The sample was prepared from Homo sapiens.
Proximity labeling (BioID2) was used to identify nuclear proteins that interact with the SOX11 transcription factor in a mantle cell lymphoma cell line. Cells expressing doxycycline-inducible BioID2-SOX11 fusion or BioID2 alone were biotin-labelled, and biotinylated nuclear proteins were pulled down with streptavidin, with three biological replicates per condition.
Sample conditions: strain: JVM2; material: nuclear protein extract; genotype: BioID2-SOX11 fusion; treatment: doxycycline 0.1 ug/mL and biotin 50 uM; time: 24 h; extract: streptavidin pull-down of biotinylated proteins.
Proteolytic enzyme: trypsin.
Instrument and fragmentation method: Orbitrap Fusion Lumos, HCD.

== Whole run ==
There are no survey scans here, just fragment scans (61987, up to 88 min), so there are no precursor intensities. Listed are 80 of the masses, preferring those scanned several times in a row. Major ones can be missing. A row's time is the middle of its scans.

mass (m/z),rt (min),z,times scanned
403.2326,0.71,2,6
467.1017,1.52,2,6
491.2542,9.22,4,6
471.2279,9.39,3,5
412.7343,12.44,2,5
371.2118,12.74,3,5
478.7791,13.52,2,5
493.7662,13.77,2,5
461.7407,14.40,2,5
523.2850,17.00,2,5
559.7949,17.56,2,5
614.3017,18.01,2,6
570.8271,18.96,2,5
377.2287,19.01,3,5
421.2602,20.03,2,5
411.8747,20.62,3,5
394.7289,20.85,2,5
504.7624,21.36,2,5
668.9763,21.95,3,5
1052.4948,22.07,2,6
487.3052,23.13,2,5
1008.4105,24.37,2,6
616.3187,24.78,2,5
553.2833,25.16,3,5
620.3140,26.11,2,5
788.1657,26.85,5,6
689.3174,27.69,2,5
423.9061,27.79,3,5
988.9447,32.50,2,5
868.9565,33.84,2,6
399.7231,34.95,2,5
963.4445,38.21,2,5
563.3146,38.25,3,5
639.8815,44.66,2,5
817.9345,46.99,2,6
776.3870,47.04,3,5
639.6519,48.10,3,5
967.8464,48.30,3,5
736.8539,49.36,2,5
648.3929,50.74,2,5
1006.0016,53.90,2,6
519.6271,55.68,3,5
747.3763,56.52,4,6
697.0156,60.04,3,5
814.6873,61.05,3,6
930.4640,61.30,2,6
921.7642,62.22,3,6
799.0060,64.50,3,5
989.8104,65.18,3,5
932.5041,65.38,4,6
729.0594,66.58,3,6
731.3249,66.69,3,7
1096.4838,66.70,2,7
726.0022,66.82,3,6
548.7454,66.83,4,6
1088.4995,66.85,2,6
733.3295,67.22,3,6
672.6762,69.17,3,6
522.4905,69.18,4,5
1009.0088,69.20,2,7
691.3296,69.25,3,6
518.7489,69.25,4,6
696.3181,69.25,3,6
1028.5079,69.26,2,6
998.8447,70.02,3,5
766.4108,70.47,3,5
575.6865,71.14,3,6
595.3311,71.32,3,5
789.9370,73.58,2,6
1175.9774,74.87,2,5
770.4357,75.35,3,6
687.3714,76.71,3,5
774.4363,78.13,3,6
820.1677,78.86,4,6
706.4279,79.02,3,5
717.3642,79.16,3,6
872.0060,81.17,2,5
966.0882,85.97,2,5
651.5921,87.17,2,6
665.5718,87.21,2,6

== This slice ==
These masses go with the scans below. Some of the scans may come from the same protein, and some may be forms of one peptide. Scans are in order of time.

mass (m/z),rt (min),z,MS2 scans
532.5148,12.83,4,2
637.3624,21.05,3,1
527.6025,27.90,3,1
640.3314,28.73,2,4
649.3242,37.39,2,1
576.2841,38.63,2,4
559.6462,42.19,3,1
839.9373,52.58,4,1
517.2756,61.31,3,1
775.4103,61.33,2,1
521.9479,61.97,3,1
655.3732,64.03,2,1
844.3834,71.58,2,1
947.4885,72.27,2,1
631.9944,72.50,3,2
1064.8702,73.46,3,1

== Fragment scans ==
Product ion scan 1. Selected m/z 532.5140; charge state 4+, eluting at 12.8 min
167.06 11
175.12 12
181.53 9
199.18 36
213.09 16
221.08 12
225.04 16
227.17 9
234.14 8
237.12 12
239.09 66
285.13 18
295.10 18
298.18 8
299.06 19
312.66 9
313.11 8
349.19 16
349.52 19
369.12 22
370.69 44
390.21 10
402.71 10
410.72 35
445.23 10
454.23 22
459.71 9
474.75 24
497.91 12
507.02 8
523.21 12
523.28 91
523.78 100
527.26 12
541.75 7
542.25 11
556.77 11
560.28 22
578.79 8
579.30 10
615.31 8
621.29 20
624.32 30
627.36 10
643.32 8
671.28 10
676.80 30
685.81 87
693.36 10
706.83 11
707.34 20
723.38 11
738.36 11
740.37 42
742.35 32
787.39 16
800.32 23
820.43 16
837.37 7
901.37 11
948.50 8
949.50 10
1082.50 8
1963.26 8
Match: FHKPEEANEPPLNPHGSAR, 0.90
Source protein: Histone-lysine N-methyltransferase 2A (KMT2A, Q03164)
Fragment annotation:
  175.12 y1
  285.13 b2
  312.66 y6++
  349.19 y10+++
  349.52 y10+++ isotope
  390.21 y4
  474.75 y9++
  523.28 y10++
  523.78 y10++ isotope
  541.75 b9++
  578.79 y11-H2O++
  579.30 y11-H2O++ isotope
  624.32 y6
  738.36 y7
  948.50 y9
  949.50 y9 isotope
  1082.50 b9

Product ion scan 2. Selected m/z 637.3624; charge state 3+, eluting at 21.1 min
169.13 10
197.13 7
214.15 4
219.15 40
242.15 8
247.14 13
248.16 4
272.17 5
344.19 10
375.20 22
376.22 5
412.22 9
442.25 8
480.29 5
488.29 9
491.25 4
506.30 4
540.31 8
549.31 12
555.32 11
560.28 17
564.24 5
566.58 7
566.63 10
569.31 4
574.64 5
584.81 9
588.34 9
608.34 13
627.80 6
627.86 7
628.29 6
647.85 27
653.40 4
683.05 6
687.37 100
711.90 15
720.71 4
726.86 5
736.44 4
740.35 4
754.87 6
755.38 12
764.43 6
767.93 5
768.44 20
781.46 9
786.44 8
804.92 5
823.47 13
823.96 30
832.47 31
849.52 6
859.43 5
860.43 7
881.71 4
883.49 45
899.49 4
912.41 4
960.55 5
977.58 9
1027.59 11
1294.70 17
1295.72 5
Match: FVQLKPGEKPVPVDQTK, 0.99
Source protein: Mediator of RNA polymerase II transcription subunit 6 (MED6, O75586)
Fragment annotation:
  169.13 int PV-CO
  197.13 int PV
  214.15 int QL-CO
  219.15 a2
  242.15 int QL
  247.14 b2
  248.16 y2
  344.19 y6++
  375.20 b3
  376.22 y3
  412.22 int KPGE
  442.25 y8++
  488.29 b4
  491.25 y4
  506.30 y9++
  555.32 y15+++
  588.34 y16+++
  608.34 int PGEKPV
  647.85 y12++
  687.37 y6
  711.90 y13++
  767.93 b14++
  768.44 y14++
  786.44 y7
  823.47 y15-H2O++
  823.96 y15-NH3++
  832.47 y15++
  883.49 y8
  899.49 b8
  1027.59 b9
  1294.70 y12

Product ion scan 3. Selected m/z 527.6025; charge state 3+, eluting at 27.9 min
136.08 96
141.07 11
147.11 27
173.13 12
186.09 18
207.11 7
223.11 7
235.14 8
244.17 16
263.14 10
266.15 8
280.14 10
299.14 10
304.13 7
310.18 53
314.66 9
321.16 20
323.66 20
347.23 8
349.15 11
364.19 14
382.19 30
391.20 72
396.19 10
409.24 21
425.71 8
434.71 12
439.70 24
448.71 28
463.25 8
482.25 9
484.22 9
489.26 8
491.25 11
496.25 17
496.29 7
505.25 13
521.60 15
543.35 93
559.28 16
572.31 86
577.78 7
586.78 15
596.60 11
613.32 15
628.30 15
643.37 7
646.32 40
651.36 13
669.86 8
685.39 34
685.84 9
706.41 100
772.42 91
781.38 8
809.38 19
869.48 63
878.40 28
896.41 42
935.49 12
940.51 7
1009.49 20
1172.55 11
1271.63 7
Match: SRK[Carboxymethyl]ESYSIYVYK, 0.70 / other, 0.30
Source protein: Histone H2B type 1-B (H2BC3, P33778) (or a close relative), if the peptide is right
Fragment annotation:
  136.08 immonium Y
  147.11 y1
  207.11 b3-NH3++
  235.14 int YV-CO
  263.14 int YV
  280.14 b4++
  310.18 y2
  314.66 b5-H2O++
  323.66 b5++
  364.19 int YSI
  396.19 b6-H2O++
  409.24 y3
  439.70 b7-H2O++
  448.71 b7++
  463.25 int SIYV
  496.25 b8-H2O++
  505.25 b8++
  521.60 parent-H2O+++
  559.28 b4
  572.31 y4
  577.78 b9-H2O++
  586.78 b9++
  628.30 b5-H2O
  646.32 b5
  685.39 y5
  772.42 y6
  781.38 a6
  809.38 b6
  878.40 b7-H2O
  896.41 b7
  935.49 y7
  1009.49 b8
  1172.55 b9
  1271.63 b10

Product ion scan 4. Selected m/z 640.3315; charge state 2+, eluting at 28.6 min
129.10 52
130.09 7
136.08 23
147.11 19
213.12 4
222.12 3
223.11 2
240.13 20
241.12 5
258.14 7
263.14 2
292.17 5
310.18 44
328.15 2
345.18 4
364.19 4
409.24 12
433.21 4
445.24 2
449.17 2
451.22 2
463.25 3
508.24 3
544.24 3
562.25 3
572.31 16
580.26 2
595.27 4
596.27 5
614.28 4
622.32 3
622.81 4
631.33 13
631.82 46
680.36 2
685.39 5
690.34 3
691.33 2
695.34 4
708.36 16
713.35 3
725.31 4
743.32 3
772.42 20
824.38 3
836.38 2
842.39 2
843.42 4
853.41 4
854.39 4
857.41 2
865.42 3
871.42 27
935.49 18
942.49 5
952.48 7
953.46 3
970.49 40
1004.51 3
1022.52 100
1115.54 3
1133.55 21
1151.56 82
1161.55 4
Match: KESYSIYVYK, 0.99
Source protein: Histone H2B type 1-B (H2BC3, P33778) (or a close relative)
Fragment annotation:
  129.10 y1-H2O
  130.09 y1-NH3
  136.08 immonium Y
  147.11 y1
  240.13 b2-H2O
  241.12 b2-NH3
  258.14 b2
  263.14 int YV
  292.17 y2-H2O
  310.18 y2
  328.15 b3-NH3
  345.18 b3
  364.19 int YSI
  409.24 y3
  451.22 int SYSI
  463.25 int SIYV
  508.24 b4
  572.31 y4
  595.27 b5
  631.33 parent-H2O++
  631.82 parent-NH3++
  680.36 a6
  685.39 y5
  690.34 b6-H2O
  691.33 b6-NH3
  708.36 b6
  772.42 y6
  843.42 a7
  853.41 b7-H2O
  854.39 b7-NH3
  871.42 b7
  935.49 y7
  942.49 a8
  952.48 b8-H2O
  953.46 b8-NH3
  970.49 b8
  1004.51 y8-H2O
  1022.52 y8
  1115.54 b9-H2O
  1133.55 b9
  1151.56 y9

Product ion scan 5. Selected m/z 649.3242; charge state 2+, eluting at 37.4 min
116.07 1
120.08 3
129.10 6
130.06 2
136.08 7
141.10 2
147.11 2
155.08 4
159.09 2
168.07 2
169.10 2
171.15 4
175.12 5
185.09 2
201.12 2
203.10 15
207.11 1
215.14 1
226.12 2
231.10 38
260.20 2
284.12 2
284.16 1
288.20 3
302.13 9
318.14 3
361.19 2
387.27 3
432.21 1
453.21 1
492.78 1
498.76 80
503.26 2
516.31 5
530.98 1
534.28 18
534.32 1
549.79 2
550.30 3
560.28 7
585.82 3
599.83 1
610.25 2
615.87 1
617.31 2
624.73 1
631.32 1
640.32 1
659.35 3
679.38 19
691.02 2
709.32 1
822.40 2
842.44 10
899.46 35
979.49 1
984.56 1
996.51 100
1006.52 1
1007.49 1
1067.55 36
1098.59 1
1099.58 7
Match: TEAPGYYEVIR, 0.99
Source protein: Histone acetyltransferase KAT2B (KAT2B, Q92831)
Fragment annotation:
  136.08 immonium Y
  141.10 int AP-CO
  155.08 int PG
  169.10 int AP
  175.12 y1
  203.10 a2
  226.12 int APG
  231.10 b2
  284.12 b3-H2O
  288.20 y2
  302.13 b3
  318.14 int PGY
  387.27 y3
  498.76 y8++
  516.31 y4
  534.28 y9++
  610.25 int PGYYE
  640.32 parent-H2O++
  679.38 y5
  709.32 int PGYYEV
  842.44 y6
  899.46 y7
  979.49 y8-NH3
  996.51 y8
  1067.55 y9

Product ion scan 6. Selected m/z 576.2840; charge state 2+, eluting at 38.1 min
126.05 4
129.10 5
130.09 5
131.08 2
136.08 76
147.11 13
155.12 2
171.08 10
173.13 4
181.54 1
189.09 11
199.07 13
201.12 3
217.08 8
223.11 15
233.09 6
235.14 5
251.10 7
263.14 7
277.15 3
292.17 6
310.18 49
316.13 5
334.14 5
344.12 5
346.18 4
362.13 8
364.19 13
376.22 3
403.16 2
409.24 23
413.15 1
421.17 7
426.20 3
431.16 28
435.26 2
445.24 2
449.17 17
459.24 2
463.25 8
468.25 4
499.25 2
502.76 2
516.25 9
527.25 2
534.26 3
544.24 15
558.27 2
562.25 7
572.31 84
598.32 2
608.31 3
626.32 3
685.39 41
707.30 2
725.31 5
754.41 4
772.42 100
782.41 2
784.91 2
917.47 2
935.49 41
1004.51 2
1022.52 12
Relative to scan 4, the neutral mass is about 128.10 Da lighter. Shared peaks include that scan's y1, y2, y3, y4, y5, y6, y7 and y8. Shifted by that mass: that scan's b3 to 217.08 (b2 here).
Match: ESYSIYVYK, 0.99
Source protein: Histone H2B type 1-B (H2BC3, P33778) (or a close relative)
Fragment annotation:
  129.10 y1-H2O
  130.09 y1-NH3
  136.08 immonium Y
  147.11 y1
  173.13 int SI-CO
  189.09 a2
  199.07 b2-H2O
  201.12 int SI
  217.08 b2
  223.11 int SY-CO
  233.09 int SY-H2O
  235.14 int YV-CO
  251.10 int SY
  263.14 int YV
  277.15 int IY
  292.17 y2-H2O
  310.18 y2
  346.18 int YSI-H2O
  362.13 b3-H2O
  364.19 int YSI
  376.22 int IYV
  409.24 y3
  426.20 int YVY
  449.17 b4-H2O
  459.24 y7-H2O++
  463.25 int SIYV
  468.25 y7++
  502.76 y8-H2O++
  527.25 int YSIY
  562.25 b5-H2O
  572.31 y4
  685.39 y5
  725.31 b6-H2O
  754.41 y6-H2O
  772.42 y6
  917.47 y7-H2O
  935.49 y7
  1004.51 y8-H2O
  1022.52 y8

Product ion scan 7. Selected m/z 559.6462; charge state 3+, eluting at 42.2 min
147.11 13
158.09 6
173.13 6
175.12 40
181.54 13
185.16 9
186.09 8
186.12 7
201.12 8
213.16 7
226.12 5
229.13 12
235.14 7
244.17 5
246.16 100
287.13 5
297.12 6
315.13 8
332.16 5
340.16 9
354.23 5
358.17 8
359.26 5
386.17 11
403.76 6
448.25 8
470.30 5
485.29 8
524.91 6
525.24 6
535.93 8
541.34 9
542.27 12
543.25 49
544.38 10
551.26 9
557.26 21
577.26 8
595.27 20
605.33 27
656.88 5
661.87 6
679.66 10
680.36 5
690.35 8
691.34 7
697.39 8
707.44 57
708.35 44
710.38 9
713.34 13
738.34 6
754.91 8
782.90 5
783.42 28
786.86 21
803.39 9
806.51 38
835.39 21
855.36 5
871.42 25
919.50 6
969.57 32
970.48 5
Relative to scan 4, this peptide measures about 397.27 Da heavier. The peaks in common include scan 4's b5, b6, b7, b8 and y1. Moved by the same mass: scan 4's y2 to 707.44 (y5 here), y3 to 806.51 (y6 here), y4 to 969.57 (y7 here).
Match: KESYSIYVYK[Carbamidomethyl]VLK, 0.90
Source protein: Histone H2B type 1-B (H2BC3, P33778) (or a close relative)
Fragment annotation:
  147.11 y1
  354.23 y5++
  359.26 y3
  403.76 y6++
  448.25 int VYK[Carbamidomethyl]
  485.29 y7++
  544.38 y4
  577.26 b5-H2O
  595.27 b5
  680.36 a6
  690.35 b6-H2O
  707.44 y5
  708.35 b6
  806.51 y6
  871.42 b7
  969.57 y7
  970.48 b8

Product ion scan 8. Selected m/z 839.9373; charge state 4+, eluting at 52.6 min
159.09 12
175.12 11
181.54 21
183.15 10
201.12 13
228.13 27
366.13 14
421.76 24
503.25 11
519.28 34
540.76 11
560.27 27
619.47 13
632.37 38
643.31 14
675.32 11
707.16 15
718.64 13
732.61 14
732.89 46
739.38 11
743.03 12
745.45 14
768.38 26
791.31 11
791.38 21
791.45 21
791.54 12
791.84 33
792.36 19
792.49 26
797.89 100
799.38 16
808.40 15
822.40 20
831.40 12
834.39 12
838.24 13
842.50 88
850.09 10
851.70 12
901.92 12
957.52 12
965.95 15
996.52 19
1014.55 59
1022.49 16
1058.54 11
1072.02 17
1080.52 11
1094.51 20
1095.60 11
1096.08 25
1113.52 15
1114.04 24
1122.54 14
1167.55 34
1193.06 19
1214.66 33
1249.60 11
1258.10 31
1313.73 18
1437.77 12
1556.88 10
Match: SPGC[Carbamidomethyl]RPLPSAGSPTPTTHEIVTVGDPLLSSGLR, 0.90
Source protein: Histone-lysine N-methyltransferase 2A (KMT2A, Q03164)
Fragment annotation:
  175.12 y1
  201.12 int VT
  421.76 y8++
  503.25 b10-H2O++
  519.28 y5
  540.76 b11++
  632.37 y6
  745.45 y7
  768.38 b7
  842.50 y8
  957.52 y9
  965.95 b19++
  996.52 y19++
  1014.55 y10
  1022.49 b20++
  1072.02 b21++
  1080.52 b11
  1095.60 y21++
  1114.04 b22-NH3++
  1122.54 b22++
  1167.55 b12
  1214.66 y12
  1249.60 b25-NH3++
  1258.10 b25++
  1313.73 y13

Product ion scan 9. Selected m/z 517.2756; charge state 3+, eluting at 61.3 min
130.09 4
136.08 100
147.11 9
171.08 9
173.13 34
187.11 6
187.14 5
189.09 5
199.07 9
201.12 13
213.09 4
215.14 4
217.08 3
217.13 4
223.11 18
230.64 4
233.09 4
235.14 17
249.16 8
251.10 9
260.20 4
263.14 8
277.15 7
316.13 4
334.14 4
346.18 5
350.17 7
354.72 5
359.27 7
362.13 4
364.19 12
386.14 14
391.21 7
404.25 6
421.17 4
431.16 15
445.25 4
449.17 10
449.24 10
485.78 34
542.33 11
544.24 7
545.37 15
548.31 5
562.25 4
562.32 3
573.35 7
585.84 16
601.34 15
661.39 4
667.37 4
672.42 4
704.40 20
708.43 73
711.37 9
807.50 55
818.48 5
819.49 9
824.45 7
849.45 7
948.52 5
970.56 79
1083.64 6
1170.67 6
Compared with scan 6, this peptide measures about 398.25 Da heavier. Recurring here: that scan's b2 and y1. Moved by the same mass: scan 6's y2 to 708.43 (y5 here), y3 to 807.50 (y6 here), y4 to 970.56 (y7 here), y5 to 1083.64 (y8 here), y6 to 1170.67 (y9 here).
Match: ESYSIYVYK[Carboxymethyl]VLK, 0.75 / other, 0.25
Source protein: Histone H2B type 1-B (H2BC3, P33778) (or a close relative), if the peptide is right
Fragment annotation:
  130.09 y1-NH3
  136.08 immonium Y
  147.11 y1
  173.13 int SI-CO
  189.09 a2
  199.07 b2-H2O
  201.12 int SI
  217.08 b2
  223.11 int SY-CO
  233.09 int SY-H2O
  235.14 int YV-CO
  249.16 int IY-CO
  251.10 int SY
  260.20 y2
  263.14 int YV
  277.15 int IY
  346.18 int YSI-H2O
  350.17 int YK[Carboxymethyl]
  354.72 y5++
  359.27 y3
  362.13 b3-H2O
  364.19 int YSI
  404.25 y6++
  445.25 y10+++
  449.17 b4-H2O
  449.24 int VYK[Carboxymethyl]
  485.78 y7++
  542.33 y8++
  545.37 y4
  548.31 int VYK[Carboxymethyl]V
  562.25 b5-H2O
  562.32 int YK[Carboxymethyl]VL
  585.84 y9++
  667.37 y10++
  708.43 y5
  807.50 y6
  970.56 y7
  1083.64 y8
  1170.67 y9

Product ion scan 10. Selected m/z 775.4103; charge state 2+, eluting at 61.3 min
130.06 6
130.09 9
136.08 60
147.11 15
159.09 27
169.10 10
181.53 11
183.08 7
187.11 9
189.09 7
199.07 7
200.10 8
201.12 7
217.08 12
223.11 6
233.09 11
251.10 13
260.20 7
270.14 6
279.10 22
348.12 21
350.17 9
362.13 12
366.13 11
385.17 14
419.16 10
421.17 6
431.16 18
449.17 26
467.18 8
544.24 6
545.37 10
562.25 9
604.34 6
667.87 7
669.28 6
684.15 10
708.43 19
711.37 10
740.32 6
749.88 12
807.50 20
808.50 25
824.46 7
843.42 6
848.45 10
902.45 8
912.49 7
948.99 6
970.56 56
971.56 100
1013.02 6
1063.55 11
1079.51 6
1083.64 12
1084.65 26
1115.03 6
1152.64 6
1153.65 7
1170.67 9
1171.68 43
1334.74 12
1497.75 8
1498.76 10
Against scan 6, the neutral mass is about 398.25 Da heavier. Shared peaks include that scan's b2 and y1. Shifted by that mass: scan 6's y2 to 708.43 (y5 here), y3 to 807.50 (y6 here), y4 to 970.56 (y7 here), y5 to 1083.64 (y8 here), y6 to 1170.67 (y9 here).
Match: ESYSIYVYK[Carboxymethyl]VLK, 0.75 / other, 0.25
Source protein: Histone H2B type 1-B (H2BC3, P33778) (or a close relative), if the peptide is right
Fragment annotation:
  130.09 y1-NH3
  136.08 immonium Y
  147.11 y1
  189.09 a2
  199.07 b2-H2O
  217.08 b2
  260.20 y2
  362.13 b3-H2O
  449.17 b4-H2O
  467.18 b4
  545.37 y4
  562.25 b5-H2O
  708.43 y5
  807.50 y6
  970.56 y7
  1083.64 y8
  1153.65 y9-NH3
  1170.67 y9

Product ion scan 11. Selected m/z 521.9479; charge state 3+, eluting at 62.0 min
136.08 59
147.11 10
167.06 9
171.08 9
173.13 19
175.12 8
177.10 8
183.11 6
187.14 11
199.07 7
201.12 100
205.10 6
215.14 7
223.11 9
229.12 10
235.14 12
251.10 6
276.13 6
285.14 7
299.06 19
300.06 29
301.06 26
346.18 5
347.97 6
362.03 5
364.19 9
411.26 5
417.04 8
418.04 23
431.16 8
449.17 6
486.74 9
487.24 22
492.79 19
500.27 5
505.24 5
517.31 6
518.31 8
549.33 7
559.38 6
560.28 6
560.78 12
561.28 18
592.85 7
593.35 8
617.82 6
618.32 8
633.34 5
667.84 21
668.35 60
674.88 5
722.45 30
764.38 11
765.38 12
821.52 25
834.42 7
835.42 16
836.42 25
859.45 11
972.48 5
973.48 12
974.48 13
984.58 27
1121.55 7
Match: ESYSIYVYKVLK[Lactyl], 0.40 / other, 0.60
Source protein: Histone H2B type 1-B (H2BC3, P33778) (or a close relative), if the peptide is right
Fragment annotation:
  136.08 immonium Y
  199.07 b2-H2O
  201.12 y1-H2O
  346.18 int YSI-H2O
  364.19 int YSI
  411.26 y6++
  449.17 b4-H2O
  492.79 y7++
  549.33 y8++
  559.38 y4
  592.85 y9++
  593.35 y9++ isotope
  722.45 y5
  821.52 y6
  984.58 y7

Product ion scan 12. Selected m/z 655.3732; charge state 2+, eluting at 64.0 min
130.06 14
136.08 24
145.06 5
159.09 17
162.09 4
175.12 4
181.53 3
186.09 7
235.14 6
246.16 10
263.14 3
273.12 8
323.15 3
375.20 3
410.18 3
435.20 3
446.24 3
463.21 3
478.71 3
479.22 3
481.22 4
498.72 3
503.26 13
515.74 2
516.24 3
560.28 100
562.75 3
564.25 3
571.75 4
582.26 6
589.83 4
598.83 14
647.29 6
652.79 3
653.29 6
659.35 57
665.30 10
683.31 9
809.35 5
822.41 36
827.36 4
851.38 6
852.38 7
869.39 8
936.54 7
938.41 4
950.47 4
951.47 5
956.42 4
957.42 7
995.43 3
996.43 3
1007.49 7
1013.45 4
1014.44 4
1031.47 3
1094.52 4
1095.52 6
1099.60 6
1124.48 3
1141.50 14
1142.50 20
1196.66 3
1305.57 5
Match: IPYTEFSVIIK, 0.90
Source protein: Histone acetyltransferase KAT2B (KAT2B, Q92831)
Fragment annotation:
  136.08 immonium Y
  589.83 y10-H2O++
  598.83 y10++
  936.54 y8
  1099.60 y9
  1196.66 y10
Probable second peptide in the scan: NAHSATTWSGQYVGGAEAR/3 at m/z 654.97, with y1 175.12, b2 186.09, y2 246.16, b3 323.15, y3 375.20, b4 410.18, y4 446.24, b5 481.22, y5 503.26, y6 560.28, b6 582.26, y7 659.35, b7 683.31, y8 822.41, b8 869.39, y9 950.47, b9 956.42, y10 1007.49, b10 1013.45, y11 1094.52, b11 1141.50

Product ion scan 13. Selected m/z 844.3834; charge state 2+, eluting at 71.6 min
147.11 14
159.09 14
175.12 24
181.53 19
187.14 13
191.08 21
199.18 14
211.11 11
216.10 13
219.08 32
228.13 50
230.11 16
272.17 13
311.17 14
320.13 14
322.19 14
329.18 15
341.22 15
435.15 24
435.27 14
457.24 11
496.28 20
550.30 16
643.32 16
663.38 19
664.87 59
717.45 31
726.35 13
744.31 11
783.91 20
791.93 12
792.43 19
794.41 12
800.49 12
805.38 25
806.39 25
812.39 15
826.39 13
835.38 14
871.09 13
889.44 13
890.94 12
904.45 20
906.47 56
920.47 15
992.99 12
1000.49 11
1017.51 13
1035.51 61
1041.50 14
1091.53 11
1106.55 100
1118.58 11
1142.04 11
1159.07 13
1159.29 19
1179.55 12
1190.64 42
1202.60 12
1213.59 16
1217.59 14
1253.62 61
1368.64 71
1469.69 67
Match: M[Oxidation]ATDFAENELDLFR, 0.99
Source protein: Non-structural maintenance of chromosomes element 1 homolog (NSMCE1, Q8WV22)
Fragment annotation:
  175.12 y1
  191.08 a2
  219.08 b2
  320.13 b3
  322.19 y2
  435.15 b4
  435.27 y3
  550.30 y4
  663.38 y5
  726.35 y12-H2O++
  792.43 y6
  812.39 parent-CH4SO++
  835.38 parent-H2O++
  889.44 y7-NH3
  906.47 y7
  1035.51 y8
  1106.55 y9
  1253.62 y10
  1368.64 y11
  1469.69 y12

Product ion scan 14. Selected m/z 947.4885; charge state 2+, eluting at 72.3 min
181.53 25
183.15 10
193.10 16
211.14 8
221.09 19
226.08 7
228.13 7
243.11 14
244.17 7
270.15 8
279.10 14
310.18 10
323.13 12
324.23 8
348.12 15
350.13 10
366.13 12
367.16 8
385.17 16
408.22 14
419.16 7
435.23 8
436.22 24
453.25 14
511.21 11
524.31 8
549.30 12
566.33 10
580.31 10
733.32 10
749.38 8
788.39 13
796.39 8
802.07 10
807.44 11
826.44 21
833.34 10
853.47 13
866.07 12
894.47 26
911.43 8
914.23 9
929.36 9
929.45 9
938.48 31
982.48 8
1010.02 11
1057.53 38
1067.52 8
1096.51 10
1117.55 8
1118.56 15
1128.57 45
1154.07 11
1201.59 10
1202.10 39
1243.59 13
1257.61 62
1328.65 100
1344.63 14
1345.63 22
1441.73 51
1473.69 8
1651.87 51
Match: QNPLLAEAYSNLGNVYK, 0.98
Source protein: UDP-N-acetylglucosamine--peptide N-acetylglucosaminyltransferase 110 kDa subunit (OGT, O15294)
Fragment annotation:
  183.15 int PL-CO
  211.14 int PL
  226.08 b2-NH3
  228.13 int NL
  243.11 b2
  310.18 y2
  323.13 b3-NH3
  324.23 int PLL
  435.23 b4-H2O
  436.22 b4-NH3
  453.25 b4
  524.31 int PLLAE
  549.30 b5-NH3
  566.33 b5
  580.31 y5
  749.38 b7-NH3
  807.44 y7
  826.44 y15++
  894.47 y8
  938.48 parent-H2O++
  1057.53 y9
  1128.57 y10
  1201.59 b11
  1257.61 y11
  1328.65 y12
  1441.73 y13
  1651.87 y15

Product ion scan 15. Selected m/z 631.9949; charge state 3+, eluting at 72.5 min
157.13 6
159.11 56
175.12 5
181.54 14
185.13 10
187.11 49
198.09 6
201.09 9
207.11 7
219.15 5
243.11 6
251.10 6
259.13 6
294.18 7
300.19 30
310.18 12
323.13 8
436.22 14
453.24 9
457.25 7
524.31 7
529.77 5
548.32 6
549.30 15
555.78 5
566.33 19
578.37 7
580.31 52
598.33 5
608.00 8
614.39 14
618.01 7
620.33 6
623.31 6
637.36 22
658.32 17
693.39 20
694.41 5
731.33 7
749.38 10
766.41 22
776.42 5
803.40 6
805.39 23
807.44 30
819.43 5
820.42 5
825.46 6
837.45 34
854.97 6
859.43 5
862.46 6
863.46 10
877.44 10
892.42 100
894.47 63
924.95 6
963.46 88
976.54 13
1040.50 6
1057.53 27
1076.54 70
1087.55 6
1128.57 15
Same neutral mass as scan 14, at another charge and at about the same time. Recurring here: scan 14's b4, b5, y2, y5, y7, y8, y9 and y10.
Match: QNPLLAEAYSNLGNVYK, 0.99
Source protein: UDP-N-acetylglucosamine--peptide N-acetylglucosaminyltransferase 110 kDa subunit (OGT, O15294)
Fragment annotation:
  243.11 b2
  310.18 y2
  323.13 b3-NH3
  436.22 b4-NH3
  453.24 b4
  524.31 int PLLAE
  548.32 b5-H2O
  549.30 b5-NH3
  555.78 y10-H2O++
  566.33 b5
  580.31 y5
  637.36 b6
  693.39 y6
  749.38 b7-NH3
  766.41 b7
  807.44 y7
  819.43 b8-H2O
  820.42 b8-NH3
  837.45 b8
  877.44 y8-NH3
  894.47 y8
  1040.50 y9-NH3
  1057.53 y9
  1087.55 b10
  1128.57 y10
Probable second peptide in the scan: SVLASFSNYFK/2 at m/z 631.82, with b2 187.11, y2 294.18, b3 300.19, y3 457.25, y5 658.32, y6 805.39, y7 892.42, y8 963.46, y9 1076.54

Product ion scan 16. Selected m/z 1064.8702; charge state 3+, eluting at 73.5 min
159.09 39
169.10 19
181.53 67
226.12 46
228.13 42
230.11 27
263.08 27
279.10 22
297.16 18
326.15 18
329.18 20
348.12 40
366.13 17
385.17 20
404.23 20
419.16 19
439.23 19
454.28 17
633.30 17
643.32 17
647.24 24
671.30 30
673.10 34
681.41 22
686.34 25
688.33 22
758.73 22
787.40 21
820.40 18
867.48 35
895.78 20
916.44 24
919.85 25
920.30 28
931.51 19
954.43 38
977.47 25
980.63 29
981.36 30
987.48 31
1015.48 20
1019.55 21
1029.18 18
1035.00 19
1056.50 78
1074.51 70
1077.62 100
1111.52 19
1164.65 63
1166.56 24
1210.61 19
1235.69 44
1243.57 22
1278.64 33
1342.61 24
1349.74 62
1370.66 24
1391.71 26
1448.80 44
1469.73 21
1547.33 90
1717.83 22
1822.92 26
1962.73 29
Match: FPSNLEVEASPQASSAEVNASPLWNLAHVK, 0.90
Source protein: STAGA complex 65 subunit gamma (SUPT7L, O94864)
Fragment annotation:
  159.09 immonium W
  297.16 int PQA
  385.17 int EASP
  454.28 y4
  671.30 b6-NH3
  681.41 y6
  688.33 b6
  787.40 b7
  867.48 y7
  916.44 b8
  987.48 b9
  1056.50 b10-H2O
  1074.51 b10
  1077.62 y9
  1164.65 y10
  1235.69 y11
  1349.74 y12
  1370.66 b13
  1448.80 y13
  1822.92 y17

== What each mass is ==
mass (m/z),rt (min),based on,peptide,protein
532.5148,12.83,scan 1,FHKPEEANEPPLNPHGSAR,KMT2A
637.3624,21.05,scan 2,FVQLKPGEKPVPVDQTK,MED6
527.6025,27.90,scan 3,SRK[Carboxymethyl]ESYSIYVYK (uncertain),"H2BC3 (or a close relative), if the peptide is right"
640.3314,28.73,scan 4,KESYSIYVYK,H2BC3 (or a close relative)
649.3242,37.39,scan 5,TEAPGYYEVIR,KAT2B
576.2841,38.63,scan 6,ESYSIYVYK,H2BC3 (or a close relative)
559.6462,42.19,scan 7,KESYSIYVYK[Carbamidomethyl]VLK,H2BC3 (or a close relative)
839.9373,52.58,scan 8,SPGC[Carbamidomethyl]RPLPSAGSPTPTTHEIVTVGDPLLSSGLR,KMT2A
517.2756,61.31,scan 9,ESYSIYVYK[Carboxymethyl]VLK (uncertain),"H2BC3 (or a close relative), if the peptide is right"
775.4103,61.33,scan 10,ESYSIYVYK[Carboxymethyl]VLK (uncertain),"H2BC3 (or a close relative), if the peptide is right"
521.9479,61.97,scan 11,ESYSIYVYKVLK[Lactyl] (only a guess),"H2BC3 (or a close relative), if the peptide is right"
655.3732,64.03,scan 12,IPYTEFSVIIK,KAT2B
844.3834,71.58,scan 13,M[Oxidation]ATDFAENELDLFR,NSMCE1
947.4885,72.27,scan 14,QNPLLAEAYSNLGNVYK,OGT
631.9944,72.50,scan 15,QNPLLAEAYSNLGNVYK,OGT
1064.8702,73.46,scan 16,FPSNLEVEASPQASSAEVNASPLWNLAHVK,SUPT7L

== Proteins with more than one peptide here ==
- Scans 1 and 8: 2 peptides of Histone-lysine N-methyltransferase 2A (KMT2A, Q03164). These scans cover residues 2156-2188 and 3747-3765 of its 3969 residues.
- Scans 4, 6 and 7: 3 peptides of Histone H2B type 1-B (H2BC3, P33778). These scans cover residues 35-47 of its 126 residues. Each could also come from a close relative. Scans 3, 9, 10 and 11 may belong here too.
- Scans 5 and 12: 2 peptides of Histone acetyltransferase KAT2B (KAT2B, Q92831). These scans cover residues 654-664 and 755-765 of its 832 residues.